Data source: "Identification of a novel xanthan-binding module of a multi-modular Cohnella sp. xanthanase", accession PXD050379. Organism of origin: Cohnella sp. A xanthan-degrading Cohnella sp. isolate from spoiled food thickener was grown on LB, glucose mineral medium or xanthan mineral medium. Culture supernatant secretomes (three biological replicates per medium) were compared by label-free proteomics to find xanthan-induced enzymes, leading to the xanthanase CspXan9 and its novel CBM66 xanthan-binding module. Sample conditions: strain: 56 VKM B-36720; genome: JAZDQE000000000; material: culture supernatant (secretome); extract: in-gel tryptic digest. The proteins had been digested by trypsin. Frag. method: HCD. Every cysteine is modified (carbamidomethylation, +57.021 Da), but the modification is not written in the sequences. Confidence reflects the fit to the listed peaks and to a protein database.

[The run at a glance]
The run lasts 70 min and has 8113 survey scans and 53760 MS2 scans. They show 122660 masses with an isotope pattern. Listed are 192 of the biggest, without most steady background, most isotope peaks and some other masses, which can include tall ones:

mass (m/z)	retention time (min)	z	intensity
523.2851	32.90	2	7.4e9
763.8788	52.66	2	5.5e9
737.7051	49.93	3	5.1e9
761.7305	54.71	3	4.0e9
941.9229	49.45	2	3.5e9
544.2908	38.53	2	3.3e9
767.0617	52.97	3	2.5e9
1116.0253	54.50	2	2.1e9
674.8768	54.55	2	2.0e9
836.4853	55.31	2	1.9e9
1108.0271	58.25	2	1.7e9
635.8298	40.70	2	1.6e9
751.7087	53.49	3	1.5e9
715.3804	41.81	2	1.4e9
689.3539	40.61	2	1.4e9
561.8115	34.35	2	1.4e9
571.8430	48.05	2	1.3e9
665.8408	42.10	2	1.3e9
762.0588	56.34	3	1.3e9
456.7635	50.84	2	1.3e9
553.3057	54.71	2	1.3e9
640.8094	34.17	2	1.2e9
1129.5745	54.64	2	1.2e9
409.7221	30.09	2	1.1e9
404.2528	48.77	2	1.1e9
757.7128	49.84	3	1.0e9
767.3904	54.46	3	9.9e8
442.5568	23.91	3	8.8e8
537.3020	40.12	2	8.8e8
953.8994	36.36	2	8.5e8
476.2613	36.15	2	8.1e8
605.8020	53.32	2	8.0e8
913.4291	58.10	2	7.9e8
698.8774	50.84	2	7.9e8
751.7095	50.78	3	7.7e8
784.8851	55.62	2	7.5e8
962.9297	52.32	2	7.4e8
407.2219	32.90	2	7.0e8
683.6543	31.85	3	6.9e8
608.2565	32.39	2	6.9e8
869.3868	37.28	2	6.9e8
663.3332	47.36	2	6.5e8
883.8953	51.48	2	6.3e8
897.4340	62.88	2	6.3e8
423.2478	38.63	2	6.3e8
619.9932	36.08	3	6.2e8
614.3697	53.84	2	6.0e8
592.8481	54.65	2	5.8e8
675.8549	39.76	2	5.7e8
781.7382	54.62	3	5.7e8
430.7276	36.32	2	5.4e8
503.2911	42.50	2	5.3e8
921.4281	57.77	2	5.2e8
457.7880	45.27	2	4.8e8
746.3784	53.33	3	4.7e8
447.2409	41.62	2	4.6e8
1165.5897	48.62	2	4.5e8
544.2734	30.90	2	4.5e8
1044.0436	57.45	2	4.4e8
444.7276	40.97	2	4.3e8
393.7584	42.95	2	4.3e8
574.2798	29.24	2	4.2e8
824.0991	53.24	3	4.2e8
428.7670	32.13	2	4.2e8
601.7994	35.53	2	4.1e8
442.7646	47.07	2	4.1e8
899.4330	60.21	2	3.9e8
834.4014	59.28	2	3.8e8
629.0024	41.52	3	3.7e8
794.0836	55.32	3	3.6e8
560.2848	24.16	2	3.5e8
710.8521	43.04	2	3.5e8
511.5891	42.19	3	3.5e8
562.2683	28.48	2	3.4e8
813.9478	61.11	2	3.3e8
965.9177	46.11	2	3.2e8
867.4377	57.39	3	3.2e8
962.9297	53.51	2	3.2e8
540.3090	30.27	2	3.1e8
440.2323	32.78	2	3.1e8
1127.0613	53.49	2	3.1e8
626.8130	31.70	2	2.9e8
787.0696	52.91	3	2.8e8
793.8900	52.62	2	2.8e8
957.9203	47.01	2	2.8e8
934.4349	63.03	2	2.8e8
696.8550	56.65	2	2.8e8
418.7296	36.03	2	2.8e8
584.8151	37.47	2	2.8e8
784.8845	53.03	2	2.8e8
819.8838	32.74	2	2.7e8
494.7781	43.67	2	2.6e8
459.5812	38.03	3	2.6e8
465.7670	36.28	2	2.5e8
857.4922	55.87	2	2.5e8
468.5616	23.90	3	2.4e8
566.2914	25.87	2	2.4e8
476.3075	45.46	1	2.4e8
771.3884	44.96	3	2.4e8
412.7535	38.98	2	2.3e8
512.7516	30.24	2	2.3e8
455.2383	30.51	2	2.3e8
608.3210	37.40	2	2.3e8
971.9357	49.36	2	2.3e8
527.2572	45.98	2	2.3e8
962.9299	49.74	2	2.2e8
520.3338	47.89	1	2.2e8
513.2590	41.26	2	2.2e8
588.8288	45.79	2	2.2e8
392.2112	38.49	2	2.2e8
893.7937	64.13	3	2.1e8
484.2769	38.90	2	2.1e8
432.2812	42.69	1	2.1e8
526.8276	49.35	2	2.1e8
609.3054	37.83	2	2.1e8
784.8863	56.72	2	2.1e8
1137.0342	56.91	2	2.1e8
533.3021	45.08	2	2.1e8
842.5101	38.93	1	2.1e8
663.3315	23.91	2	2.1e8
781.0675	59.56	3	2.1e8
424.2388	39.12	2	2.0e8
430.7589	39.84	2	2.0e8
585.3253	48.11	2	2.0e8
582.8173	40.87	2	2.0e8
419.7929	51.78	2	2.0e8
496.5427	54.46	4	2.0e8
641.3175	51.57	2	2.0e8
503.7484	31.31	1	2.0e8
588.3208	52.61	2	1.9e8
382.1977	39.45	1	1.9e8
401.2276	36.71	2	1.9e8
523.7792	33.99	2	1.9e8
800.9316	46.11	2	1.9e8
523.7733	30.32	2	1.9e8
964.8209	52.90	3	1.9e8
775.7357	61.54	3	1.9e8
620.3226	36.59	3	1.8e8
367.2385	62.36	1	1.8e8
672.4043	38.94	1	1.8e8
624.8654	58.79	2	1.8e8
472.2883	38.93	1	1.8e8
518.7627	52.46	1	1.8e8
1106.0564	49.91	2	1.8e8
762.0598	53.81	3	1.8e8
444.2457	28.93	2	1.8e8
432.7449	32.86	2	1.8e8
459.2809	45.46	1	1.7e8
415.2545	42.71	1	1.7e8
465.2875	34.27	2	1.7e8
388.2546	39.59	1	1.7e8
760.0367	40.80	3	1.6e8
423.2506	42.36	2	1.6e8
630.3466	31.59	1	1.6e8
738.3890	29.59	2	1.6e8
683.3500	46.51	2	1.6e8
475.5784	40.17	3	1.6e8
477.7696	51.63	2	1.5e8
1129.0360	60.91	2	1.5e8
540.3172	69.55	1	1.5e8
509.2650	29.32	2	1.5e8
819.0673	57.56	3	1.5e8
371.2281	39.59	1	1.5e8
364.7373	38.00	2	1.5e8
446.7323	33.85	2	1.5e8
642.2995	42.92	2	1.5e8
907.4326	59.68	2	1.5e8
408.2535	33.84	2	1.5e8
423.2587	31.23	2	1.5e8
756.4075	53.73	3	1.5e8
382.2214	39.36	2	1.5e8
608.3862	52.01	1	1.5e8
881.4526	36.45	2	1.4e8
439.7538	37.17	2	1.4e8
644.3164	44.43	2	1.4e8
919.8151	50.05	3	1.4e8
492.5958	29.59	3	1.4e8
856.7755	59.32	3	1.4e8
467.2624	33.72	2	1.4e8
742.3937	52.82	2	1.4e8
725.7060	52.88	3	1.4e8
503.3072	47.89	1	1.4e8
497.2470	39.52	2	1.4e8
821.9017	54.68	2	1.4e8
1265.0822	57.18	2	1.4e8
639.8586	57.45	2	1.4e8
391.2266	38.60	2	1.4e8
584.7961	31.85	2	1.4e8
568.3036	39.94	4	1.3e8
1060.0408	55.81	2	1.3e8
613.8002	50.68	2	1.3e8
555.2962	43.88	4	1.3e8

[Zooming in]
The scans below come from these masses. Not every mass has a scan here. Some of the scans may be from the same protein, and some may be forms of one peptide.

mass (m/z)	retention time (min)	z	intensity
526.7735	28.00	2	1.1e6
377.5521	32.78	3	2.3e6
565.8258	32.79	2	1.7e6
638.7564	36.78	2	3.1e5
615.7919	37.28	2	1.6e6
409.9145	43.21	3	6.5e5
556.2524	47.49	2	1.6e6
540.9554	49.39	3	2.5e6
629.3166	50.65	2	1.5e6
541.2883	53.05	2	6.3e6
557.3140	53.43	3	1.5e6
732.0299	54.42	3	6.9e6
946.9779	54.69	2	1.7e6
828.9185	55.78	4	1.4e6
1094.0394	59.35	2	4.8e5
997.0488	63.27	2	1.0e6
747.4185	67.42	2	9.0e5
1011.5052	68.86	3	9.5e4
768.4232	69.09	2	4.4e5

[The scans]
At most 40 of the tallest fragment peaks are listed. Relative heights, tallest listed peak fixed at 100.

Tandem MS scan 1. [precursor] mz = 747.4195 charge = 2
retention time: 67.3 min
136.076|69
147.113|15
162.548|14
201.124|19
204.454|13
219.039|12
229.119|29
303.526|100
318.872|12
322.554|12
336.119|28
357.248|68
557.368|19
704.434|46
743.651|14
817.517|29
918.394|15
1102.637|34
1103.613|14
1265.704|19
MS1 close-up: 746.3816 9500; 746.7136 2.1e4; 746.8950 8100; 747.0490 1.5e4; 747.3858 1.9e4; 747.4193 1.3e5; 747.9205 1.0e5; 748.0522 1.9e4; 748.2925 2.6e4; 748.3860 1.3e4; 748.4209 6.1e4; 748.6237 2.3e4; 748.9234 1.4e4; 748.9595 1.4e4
Possible peptides:
1. LDYGDLLFSLPLK (prob. 0.98)
From: Ig-like domain-containing protein (KB449_35610, A0ABT6TTX6, Cohnella hashimotonis)
Fragment matches:
| m/z | ion |
|---|---|
| 136.076 | Imm-Y |
| 147.113 | y1 |
| 201.124 | a2 |
| 229.119 | b2 |
| 336.119 | int DYG |
| 357.248 | y3 |
| 557.368 | y5 |
| 704.434 | y6 |
| 817.517 | y7 |
| 1102.637 | y10 |
| 1265.704 | y11 |

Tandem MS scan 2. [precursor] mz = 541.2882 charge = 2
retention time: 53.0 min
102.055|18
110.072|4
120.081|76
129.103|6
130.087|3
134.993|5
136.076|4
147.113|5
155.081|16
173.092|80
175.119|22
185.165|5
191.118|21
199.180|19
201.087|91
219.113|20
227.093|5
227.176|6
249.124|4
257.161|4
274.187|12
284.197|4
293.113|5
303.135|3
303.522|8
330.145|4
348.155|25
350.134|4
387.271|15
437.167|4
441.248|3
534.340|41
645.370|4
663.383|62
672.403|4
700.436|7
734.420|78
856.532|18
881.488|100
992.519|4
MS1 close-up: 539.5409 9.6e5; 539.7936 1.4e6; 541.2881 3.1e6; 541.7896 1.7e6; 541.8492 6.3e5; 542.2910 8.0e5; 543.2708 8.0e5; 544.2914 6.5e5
Possible peptides:
1. AEFAEFIVR (prob. 0.99)
From: Ig-like domain-containing protein (KB449_35610, A0ABT6TTX6, Cohnella hashimotonis)
Fragment matches:
| m/z | ion |
|---|---|
| 102.055 | Imm-E |
| 120.081 | Imm-F |
| 173.092 | a2 |
| 175.119 | y1 |
| 191.118 | int FA-CO |
| 201.087 | b2 |
| 219.113 | int FA |
| 257.161 | y2-NH3 |
| 274.187 | y2 |
| 330.145 | b3-H2O |
| 348.155 | b3 |
| 387.271 | y3 |
| 441.248 | y7^2+ |
| 534.340 | y4 |
| 645.370 | y5-H2O |
| 663.383 | y5 |
| 734.420 | y6 |
| 881.488 | y7 |
| 992.519 | y8-H2O |

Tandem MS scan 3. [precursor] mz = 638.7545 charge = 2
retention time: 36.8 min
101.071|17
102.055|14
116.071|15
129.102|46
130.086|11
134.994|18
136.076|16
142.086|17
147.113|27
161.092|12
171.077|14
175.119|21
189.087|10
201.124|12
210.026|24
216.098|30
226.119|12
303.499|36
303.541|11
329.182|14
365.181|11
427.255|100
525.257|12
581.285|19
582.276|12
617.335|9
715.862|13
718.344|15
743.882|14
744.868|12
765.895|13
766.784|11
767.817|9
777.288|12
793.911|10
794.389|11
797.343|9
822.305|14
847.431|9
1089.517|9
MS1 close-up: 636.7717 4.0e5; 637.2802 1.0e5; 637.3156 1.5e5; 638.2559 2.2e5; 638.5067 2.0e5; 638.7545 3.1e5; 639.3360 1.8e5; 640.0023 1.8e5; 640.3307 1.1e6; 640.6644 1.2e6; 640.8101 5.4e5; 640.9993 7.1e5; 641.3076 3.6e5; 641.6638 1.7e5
Possible peptides: not identified

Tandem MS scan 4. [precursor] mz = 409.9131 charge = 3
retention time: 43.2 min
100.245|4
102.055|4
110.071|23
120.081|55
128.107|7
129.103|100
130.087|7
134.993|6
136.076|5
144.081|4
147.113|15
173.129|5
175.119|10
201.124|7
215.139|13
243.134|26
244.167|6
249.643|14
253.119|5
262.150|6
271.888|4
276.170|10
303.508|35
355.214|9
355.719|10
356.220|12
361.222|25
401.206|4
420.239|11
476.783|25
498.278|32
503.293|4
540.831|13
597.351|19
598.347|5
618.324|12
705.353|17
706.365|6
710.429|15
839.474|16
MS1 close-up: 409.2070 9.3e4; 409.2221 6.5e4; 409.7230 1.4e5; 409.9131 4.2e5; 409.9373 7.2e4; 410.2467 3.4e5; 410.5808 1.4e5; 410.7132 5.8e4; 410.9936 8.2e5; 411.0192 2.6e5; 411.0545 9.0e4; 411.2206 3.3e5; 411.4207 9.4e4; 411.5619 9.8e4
Possible peptides:
1. FKIEIVHVSR (prob. 0.99)
From: SpoIVB peptidase (spoIVB, A0ABT6THQ6, Cohnella hashimotonis)
Fragment matches:
| m/z | ion |
|---|---|
| 102.055 | Imm-E |
| 110.071 | Imm-H |
| 120.081 | Imm-F |
| 175.119 | y1 |
| 215.139 | int IE-CO |
| 243.134 | int IE |
| 249.643 | y4^2+ |
| 262.150 | y2 |
| 276.170 | b2 |
| 355.719 | y6^2+ |
| 356.220 | int IEI |
| 361.222 | y3 |
| 420.239 | y7^2+ |
| 476.783 | y8^2+ |
| 498.278 | y4 |
| 540.831 | y9^2+ |
| 597.351 | y5 |
| 710.429 | y6 |
| 839.474 | y7 |

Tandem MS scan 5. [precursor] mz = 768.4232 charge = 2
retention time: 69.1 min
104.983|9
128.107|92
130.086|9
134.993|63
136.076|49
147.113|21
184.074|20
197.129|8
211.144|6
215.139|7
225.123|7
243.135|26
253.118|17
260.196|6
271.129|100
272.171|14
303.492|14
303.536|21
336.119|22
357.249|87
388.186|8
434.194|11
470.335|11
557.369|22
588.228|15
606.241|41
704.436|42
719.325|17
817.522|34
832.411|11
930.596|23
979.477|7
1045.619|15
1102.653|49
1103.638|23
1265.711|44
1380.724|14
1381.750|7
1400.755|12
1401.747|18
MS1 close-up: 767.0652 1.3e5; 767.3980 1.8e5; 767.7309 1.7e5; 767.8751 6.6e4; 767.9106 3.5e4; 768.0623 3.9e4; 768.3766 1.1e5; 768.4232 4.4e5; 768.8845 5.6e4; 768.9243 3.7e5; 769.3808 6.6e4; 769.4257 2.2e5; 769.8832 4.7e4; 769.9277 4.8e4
Relative to scan 1, this peptide measures about 42.01 Da heavier. The peaks in common include that scan's y1, y3, y5, y6, y7, y10 and y11. Moved by the same mass: that scan's b2 to 271.129.
Possible peptides:
1. [Acetyl]-LDYGDLLFSLPLK (prob. 0.85)
From: Ig-like domain-containing protein (KB449_35610, A0ABT6TTX6, Cohnella hashimotonis)
Fragment matches:
| m/z | ion |
|---|---|
| 128.107 | a1 |
| 130.086 | y1-NH3 |
| 136.076 | Imm-Y |
| 147.113 | y1 |
| 211.144 | int LP |
| 243.135 | a2 |
| 253.118 | b2-H2O |
| 260.196 | y2 |
| 271.129 | b2 |
| 336.119 | int DYG |
| 357.249 | y3 |
| 434.194 | b3 |
| 470.335 | y4 |
| 557.369 | y5 |
| 588.228 | b5-H2O |
| 606.241 | b5 |
| 704.436 | y6 |
| 719.325 | b6 |
| 817.522 | y7 |
| 832.411 | b7 |
| 930.596 | y8 |
| 979.477 | b8 |
| 1045.619 | y9 |
| 1102.653 | y10 |
| 1265.711 | y11 |
| 1380.724 | y12 |

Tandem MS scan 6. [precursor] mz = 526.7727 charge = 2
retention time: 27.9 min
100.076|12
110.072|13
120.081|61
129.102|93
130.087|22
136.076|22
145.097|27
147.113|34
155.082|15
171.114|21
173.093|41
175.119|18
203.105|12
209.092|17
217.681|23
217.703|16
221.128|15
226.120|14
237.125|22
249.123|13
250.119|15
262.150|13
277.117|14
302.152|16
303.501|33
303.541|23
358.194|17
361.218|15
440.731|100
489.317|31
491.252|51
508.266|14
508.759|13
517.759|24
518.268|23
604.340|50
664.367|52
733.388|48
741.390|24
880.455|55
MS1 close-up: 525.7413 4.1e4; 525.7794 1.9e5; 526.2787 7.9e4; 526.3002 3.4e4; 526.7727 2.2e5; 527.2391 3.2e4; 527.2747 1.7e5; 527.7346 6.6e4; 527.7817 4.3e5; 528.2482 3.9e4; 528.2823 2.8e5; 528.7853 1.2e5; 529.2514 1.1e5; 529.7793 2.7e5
Possible peptides:
1. ATFEDKVSR (prob. 0.99)
From: S1 domain-containing RNA-binding protein (KB449_30880, A0ABT6TUB6, Cohnella hashimotonis)
Fragment matches:
| m/z | ion |
|---|---|
| 120.081 | Imm-F |
| 145.097 | a2 |
| 155.082 | b2-H2O |
| 173.093 | b2 |
| 175.119 | y1 |
| 221.128 | int TF-CO |
| 249.123 | int TF |
| 262.150 | y2 |
| 277.117 | int FE |
| 302.152 | b3-H2O |
| 358.194 | y6-H2O^2+ |
| 361.218 | y3 |
| 440.731 | y7^2+ |
| 489.317 | y4 |
| 491.252 | y8^2+ |
| 517.759 | precursor-H2O^2+ |
| 518.268 | precursor-NH3^2+ |
| 604.340 | y5 |
| 733.388 | y6 |
| 880.455 | y7 |

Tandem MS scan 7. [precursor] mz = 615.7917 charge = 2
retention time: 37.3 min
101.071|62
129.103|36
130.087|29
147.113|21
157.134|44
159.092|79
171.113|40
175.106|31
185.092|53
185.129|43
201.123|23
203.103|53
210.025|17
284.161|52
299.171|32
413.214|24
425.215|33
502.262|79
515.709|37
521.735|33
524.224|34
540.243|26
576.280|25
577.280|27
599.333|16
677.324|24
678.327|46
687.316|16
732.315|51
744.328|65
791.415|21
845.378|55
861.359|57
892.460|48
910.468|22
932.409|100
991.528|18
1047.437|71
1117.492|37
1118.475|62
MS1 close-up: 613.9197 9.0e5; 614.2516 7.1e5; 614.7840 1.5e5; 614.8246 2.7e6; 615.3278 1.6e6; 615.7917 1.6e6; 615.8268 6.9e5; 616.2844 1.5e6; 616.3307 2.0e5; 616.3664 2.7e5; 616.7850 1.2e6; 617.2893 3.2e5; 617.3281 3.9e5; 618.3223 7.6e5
Possible peptides:
1. LGQSTGFDYSR (prob. 0.99)
From: a variant or close relative of PLP-dependent transferase (KB449_06745, A0ABT6TD08, Cohnella hashimotonis)
Fragment matches:
| m/z | ion |
|---|---|
| 101.071 | Imm-Q |
| 171.113 | b2 |
| 299.171 | b3 |
| 425.215 | y3 |
| 521.735 | y9-H2O^2+ |
| 540.243 | y4 |
| 687.316 | y5 |
| 744.328 | y6 |
| 845.378 | y7 |
| 932.409 | y8 |
| 1117.492 | y10 |

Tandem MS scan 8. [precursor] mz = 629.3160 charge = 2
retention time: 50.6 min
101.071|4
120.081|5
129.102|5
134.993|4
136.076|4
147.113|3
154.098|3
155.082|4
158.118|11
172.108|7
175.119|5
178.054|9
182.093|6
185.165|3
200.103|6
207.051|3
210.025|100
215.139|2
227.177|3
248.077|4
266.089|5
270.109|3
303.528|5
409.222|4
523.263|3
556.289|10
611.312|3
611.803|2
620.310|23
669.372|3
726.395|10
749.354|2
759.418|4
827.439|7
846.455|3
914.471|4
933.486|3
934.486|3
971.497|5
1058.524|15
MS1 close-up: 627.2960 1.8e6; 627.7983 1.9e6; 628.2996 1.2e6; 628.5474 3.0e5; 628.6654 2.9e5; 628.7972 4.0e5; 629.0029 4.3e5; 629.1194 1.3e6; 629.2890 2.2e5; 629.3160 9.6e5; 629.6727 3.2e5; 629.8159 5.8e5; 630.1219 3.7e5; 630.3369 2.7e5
Possible peptides:
1. QASGSTGIFSFR (prob. 0.99)
From: PLP-dependent transferase (KB449_06745, A0ABT6TD08, Cohnella hashimotonis)
Fragment matches:
| m/z | ion |
|---|---|
| 101.071 | a1 |
| 120.081 | Imm-F |
| 172.108 | a2 |
| 175.119 | y1 |
| 182.093 | b2-H2O |
| 200.103 | b2 |
| 270.109 | b3-NH3 |
| 409.222 | y3 |
| 556.289 | y4 |
| 620.310 | precursor-H2O^2+ |
| 669.372 | y5 |
| 726.395 | y6 |
| 827.439 | y7 |
| 914.471 | y8 |
| 971.497 | y9 |
| 1058.524 | y10 |

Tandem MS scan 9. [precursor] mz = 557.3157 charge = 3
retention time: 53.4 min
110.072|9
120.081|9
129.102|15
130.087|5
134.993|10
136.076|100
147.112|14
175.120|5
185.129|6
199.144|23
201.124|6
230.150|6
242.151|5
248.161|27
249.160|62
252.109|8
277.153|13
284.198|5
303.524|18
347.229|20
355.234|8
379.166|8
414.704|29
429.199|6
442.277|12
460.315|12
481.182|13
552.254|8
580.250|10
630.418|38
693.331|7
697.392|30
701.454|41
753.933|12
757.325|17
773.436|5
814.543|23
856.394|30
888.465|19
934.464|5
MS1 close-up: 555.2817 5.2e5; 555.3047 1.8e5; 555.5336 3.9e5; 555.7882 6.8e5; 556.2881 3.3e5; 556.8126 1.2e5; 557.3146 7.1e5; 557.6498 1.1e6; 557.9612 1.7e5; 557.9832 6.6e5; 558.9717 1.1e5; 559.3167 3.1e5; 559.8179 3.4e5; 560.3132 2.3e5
Possible peptides:
1. YLGGHNDVLAGLIVTK (prob. 0.99)
From: PLP-dependent transferase (KB449_06745, A0ABT6TD08, Cohnella hashimotonis)
Fragment matches:
| m/z | ion |
|---|---|
| 110.072 | Imm-H |
| 129.102 | y1-H2O |
| 130.087 | y1-NH3 |
| 136.076 | Imm-Y |
| 147.112 | y1 |
| 185.129 | int LA |
| 201.124 | int VT |
| 230.150 | y2-H2O |
| 242.151 | int LAG |
| 248.161 | y2 |
| 249.160 | a2 |
| 252.109 | int HN |
| 277.153 | b2 |
| 284.198 | int VLA |
| 347.229 | y3 |
| 355.234 | int LAGL |
| 379.166 | b7^2+ |
| 460.315 | y4 |
| 630.418 | y6 |
| 697.392 | y14^2+ |
| 701.454 | y7 |
| 753.933 | y15^2+ |
| 757.325 | b7 |
| 814.543 | y8 |
| 856.394 | b8 |

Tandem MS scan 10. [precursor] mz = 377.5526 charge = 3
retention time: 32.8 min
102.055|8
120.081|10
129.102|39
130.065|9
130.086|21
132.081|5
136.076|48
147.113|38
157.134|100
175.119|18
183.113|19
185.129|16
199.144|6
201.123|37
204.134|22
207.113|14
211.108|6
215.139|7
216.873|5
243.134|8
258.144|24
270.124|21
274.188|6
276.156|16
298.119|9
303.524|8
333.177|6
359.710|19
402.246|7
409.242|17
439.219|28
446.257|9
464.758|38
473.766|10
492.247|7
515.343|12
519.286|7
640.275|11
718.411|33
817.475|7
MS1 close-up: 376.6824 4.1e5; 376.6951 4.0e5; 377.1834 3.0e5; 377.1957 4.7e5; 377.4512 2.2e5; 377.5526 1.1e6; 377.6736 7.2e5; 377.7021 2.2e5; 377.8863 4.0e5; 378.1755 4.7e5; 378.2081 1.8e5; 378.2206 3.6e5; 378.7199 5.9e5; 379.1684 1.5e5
Possible peptides:
1. AIEVGSKLEGK (prob. 0.99)
From: S1 domain-containing RNA-binding protein (KB449_30880, A0ABT6TUB6, Cohnella hashimotonis)
Fragment matches:
| m/z | ion |
|---|---|
| 102.055 | Imm-E |
| 129.102 | y1-H2O |
| 130.086 | y1-NH3 |
| 147.113 | y1 |
| 157.134 | a2 |
| 185.129 | b2 |
| 204.134 | y2 |
| 215.139 | int IE-CO |
| 243.134 | int IE |
| 333.177 | y3 |
| 359.710 | y7^2+ |
| 409.242 | y8^2+ |
| 446.257 | y4 |
| 464.758 | y9-H2O^2+ |
| 473.766 | y9^2+ |
| 718.411 | y7 |
| 817.475 | y8 |

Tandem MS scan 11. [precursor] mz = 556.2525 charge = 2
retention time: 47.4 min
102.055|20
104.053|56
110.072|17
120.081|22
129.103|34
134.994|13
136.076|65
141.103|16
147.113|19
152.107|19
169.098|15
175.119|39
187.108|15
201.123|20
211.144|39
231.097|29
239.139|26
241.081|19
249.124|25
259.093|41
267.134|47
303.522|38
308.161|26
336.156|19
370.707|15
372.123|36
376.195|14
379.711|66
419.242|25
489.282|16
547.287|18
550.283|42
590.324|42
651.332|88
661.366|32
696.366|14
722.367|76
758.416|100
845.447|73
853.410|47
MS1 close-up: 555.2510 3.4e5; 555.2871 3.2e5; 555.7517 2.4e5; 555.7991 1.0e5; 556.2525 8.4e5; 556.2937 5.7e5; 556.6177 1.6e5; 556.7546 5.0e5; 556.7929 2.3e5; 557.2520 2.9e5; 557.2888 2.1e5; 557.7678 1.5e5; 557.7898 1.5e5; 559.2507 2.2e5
Possible peptides:
1. EEMATMMLR (prob. 0.99)
From: Ig-like domain-containing protein (KB449_35610, A0ABT6TTX6, Cohnella hashimotonis)
Fragment matches:
| m/z | ion |
|---|---|
| 102.055 | a1 |
| 104.053 | Imm-M |
| 175.119 | y1 |
| 231.097 | a2 |
| 241.081 | b2-H2O |
| 259.093 | b2 |
| 267.134 | y4-NH3^2+ |
| 372.123 | b3-H2O |
| 419.242 | y3 |
| 550.283 | y4 |
| 651.332 | y5 |
| 722.367 | y6 |
| 853.410 | y7 |

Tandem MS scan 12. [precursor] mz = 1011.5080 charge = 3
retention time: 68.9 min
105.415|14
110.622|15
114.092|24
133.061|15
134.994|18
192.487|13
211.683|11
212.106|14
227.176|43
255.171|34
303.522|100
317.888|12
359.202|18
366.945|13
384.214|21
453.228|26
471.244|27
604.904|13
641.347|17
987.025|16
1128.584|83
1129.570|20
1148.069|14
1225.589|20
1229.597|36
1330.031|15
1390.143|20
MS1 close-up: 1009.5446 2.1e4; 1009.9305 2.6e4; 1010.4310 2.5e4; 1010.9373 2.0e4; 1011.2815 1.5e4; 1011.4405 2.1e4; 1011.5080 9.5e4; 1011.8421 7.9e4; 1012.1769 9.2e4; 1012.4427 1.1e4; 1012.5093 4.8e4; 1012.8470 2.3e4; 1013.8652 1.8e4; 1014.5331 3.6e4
Possible peptides: unassigned

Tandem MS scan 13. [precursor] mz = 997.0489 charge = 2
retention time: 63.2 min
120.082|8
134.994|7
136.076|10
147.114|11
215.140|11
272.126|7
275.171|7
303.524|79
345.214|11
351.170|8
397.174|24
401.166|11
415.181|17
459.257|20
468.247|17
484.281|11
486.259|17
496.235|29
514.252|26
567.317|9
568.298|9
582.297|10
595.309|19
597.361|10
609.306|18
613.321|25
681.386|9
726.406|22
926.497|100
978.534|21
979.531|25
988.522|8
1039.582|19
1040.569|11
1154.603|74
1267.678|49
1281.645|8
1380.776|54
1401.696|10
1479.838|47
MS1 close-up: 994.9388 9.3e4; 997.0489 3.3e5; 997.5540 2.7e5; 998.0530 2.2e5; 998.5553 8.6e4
Possible peptides:
1. ELGDVVLLDIPQLENPTK (prob. 0.99)
From: Malate dehydrogenase (mdh, A0A3D9KDZ7, Cohnella phaseoli)
Fragment matches:
| m/z | ion |
|---|---|
| 147.114 | y1 |
| 215.140 | a2 |
| 272.126 | int GDV |
| 345.214 | y3 |
| 397.174 | b4-H2O |
| 415.181 | b4 |
| 459.257 | y4 |
| 468.247 | int PQLE |
| 486.259 | a5 |
| 496.235 | b5-H2O |
| 514.252 | b5 |
| 595.309 | b6-H2O |
| 613.321 | b6 |
| 726.406 | b7 |
| 926.497 | y8 |
| 1039.582 | y9 |
| 1154.603 | y10 |
| 1380.776 | y12 |
| 1479.838 | y13 |

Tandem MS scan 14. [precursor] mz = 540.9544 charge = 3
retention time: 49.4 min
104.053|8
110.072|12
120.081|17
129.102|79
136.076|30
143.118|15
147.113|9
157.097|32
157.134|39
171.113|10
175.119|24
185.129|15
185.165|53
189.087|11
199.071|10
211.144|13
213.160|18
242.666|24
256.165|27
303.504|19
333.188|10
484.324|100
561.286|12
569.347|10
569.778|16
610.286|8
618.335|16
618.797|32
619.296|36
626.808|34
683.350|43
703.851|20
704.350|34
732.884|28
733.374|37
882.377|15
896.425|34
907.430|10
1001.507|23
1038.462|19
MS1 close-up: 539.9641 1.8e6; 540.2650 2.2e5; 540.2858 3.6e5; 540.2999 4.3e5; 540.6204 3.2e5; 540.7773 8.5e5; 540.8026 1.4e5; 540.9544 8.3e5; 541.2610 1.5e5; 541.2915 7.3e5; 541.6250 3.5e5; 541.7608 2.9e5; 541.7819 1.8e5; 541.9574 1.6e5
Possible peptides:
1. GVVLGGHGDDMVPLVR (prob. 0.99)
From: Malate dehydrogenase (mdh, A0A3D9KDZ7, Cohnella phaseoli)
Fragment matches:
| m/z | ion |
|---|---|
| 104.053 | Imm-M |
| 110.072 | Imm-H |
| 129.102 | a2 |
| 143.118 | int LG-CO |
| 157.097 | b2 |
| 171.113 | int LG |
| 175.119 | y1 |
| 185.165 | int VL-CO |
| 211.144 | int PL |
| 213.160 | int VL |
| 242.666 | y4^2+ |
| 256.165 | b3 |
| 484.324 | y4 |
| 626.808 | y12^2+ |
| 683.350 | y13^2+ |
| 732.884 | y14^2+ |
| 907.430 | b10 |
| 1001.507 | y9 |
| 1038.462 | b11 |

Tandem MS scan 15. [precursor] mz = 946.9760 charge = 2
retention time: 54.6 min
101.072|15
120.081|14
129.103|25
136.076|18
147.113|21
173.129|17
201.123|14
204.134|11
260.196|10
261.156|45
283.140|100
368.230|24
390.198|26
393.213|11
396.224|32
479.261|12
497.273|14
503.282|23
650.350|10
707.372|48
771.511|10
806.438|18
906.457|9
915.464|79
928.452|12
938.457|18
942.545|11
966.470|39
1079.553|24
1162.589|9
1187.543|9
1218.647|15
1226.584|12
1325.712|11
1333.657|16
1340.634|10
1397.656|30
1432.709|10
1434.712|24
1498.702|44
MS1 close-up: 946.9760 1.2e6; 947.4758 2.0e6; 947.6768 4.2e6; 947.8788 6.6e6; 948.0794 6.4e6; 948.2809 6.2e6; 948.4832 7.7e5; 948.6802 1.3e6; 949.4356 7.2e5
Possible peptides: no peptide assigned

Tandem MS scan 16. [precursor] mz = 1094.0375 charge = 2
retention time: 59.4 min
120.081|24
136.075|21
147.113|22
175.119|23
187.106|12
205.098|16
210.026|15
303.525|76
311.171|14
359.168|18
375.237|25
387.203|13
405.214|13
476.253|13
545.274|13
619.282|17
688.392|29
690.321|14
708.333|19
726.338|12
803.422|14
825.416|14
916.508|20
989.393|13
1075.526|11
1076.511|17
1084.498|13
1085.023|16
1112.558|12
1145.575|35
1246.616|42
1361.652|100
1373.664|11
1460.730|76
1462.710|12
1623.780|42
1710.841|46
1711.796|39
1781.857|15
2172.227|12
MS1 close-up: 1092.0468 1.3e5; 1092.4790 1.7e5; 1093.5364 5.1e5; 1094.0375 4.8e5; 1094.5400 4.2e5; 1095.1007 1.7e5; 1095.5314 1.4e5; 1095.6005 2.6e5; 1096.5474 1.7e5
Possible peptides:
1. FGVTASYVDTNDLDALESLR with an M+1 precursor (prob. 0.99)
From: PLP-dependent transferase (KB449_06745, A0ABT6TD08, Cohnella hashimotonis)
Fragment matches:
| m/z | ion |
|---|---|
| 120.081 | Imm-F |
| 136.075 | Imm-Y |
| 175.119 | y1 |
| 205.098 | b2 |
| 375.237 | y3 |
| 387.203 | b4-H2O |
| 405.214 | b4 |
| 476.253 | b5 |
| 545.274 | b6-H2O |
| 688.392 | y6 |
| 708.333 | b7-H2O |
| 726.338 | b7 |
| 803.422 | y7 |
| 825.416 | b8 |
| 916.508 | y8 |
| 1085.023 | precursor-NH3^2+ |
| 1145.575 | y10 |
| 1246.616 | y11 |
| 1361.652 | y12 |
| 1460.730 | y13 |
| 1623.780 | y14 |
| 1710.841 | y15 |
| 1781.857 | y16 |

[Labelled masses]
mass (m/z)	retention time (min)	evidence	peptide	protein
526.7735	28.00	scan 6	ATFEDKVSR	S1 domain-containing RNA-binding protein (A0ABT6TUB6)
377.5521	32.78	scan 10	AIEVGSKLEGK	S1 domain-containing RNA-binding protein (A0ABT6TUB6)
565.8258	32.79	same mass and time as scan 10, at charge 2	AIEVGSKLEGK	S1 domain-containing RNA-binding protein (A0ABT6TUB6)
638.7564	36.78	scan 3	unknown	-
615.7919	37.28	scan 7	LGQSTGFDYSR	a variant or close relative of PLP-dependent transferase (A0ABT6TD08)
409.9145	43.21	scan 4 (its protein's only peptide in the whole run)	FKIEIVHVSR	spoIVB (rests on one peptide)
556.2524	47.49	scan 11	EEMATMMLR	Ig-like domain-containing protein (A0ABT6TTX6)
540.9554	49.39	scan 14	GVVLGGHGDDMVPLVR	mdh
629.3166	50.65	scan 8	QASGSTGIFSFR	PLP-dependent transferase (A0ABT6TD08)
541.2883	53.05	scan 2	AEFAEFIVR	Ig-like domain-containing protein (A0ABT6TTX6)
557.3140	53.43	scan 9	YLGGHNDVLAGLIVTK	PLP-dependent transferase (A0ABT6TD08)
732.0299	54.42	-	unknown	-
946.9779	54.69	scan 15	unknown	-
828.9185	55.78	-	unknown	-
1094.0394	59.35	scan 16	FGVTASYVDTNDLDALESLR with an M+1 precursor	PLP-dependent transferase (A0ABT6TD08)
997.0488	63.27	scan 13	ELGDVVLLDIPQLENPTK	mdh
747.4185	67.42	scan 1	LDYGDLLFSLPLK	Ig-like domain-containing protein (A0ABT6TTX6)
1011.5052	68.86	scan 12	unknown	-
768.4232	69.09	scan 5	[Acetyl]-LDYGDLLFSLPLK	Ig-like domain-containing protein (A0ABT6TTX6)

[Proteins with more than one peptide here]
- Scans 1, 2, 5 and 11: 3 peptides of Ig-like domain-containing protein (KB449_35610, A0ABT6TTX6, Cohnella hashimotonis). These scans cover residues 1122-1134, 1306-1314 and 1367-1375 of its 1450 residues.
- Scans 6 and 10: 2 peptides of S1 domain-containing RNA-binding protein (KB449_30880, A0ABT6TUB6, Cohnella hashimotonis). These scans cover residues 2-12 and 116-124 of its 152 residues.
- Scans 7, 8, 9 and 16: 4 peptides of PLP-dependent transferase (KB449_06745, A0ABT6TD08, Cohnella hashimotonis) or of its close relatives.
- Scans 13 and 14: 2 peptides of Malate dehydrogenase (mdh, A0A3D9KDZ7, Cohnella phaseoli). These scans cover residues 28-45 and 174-189 of its 314 residues.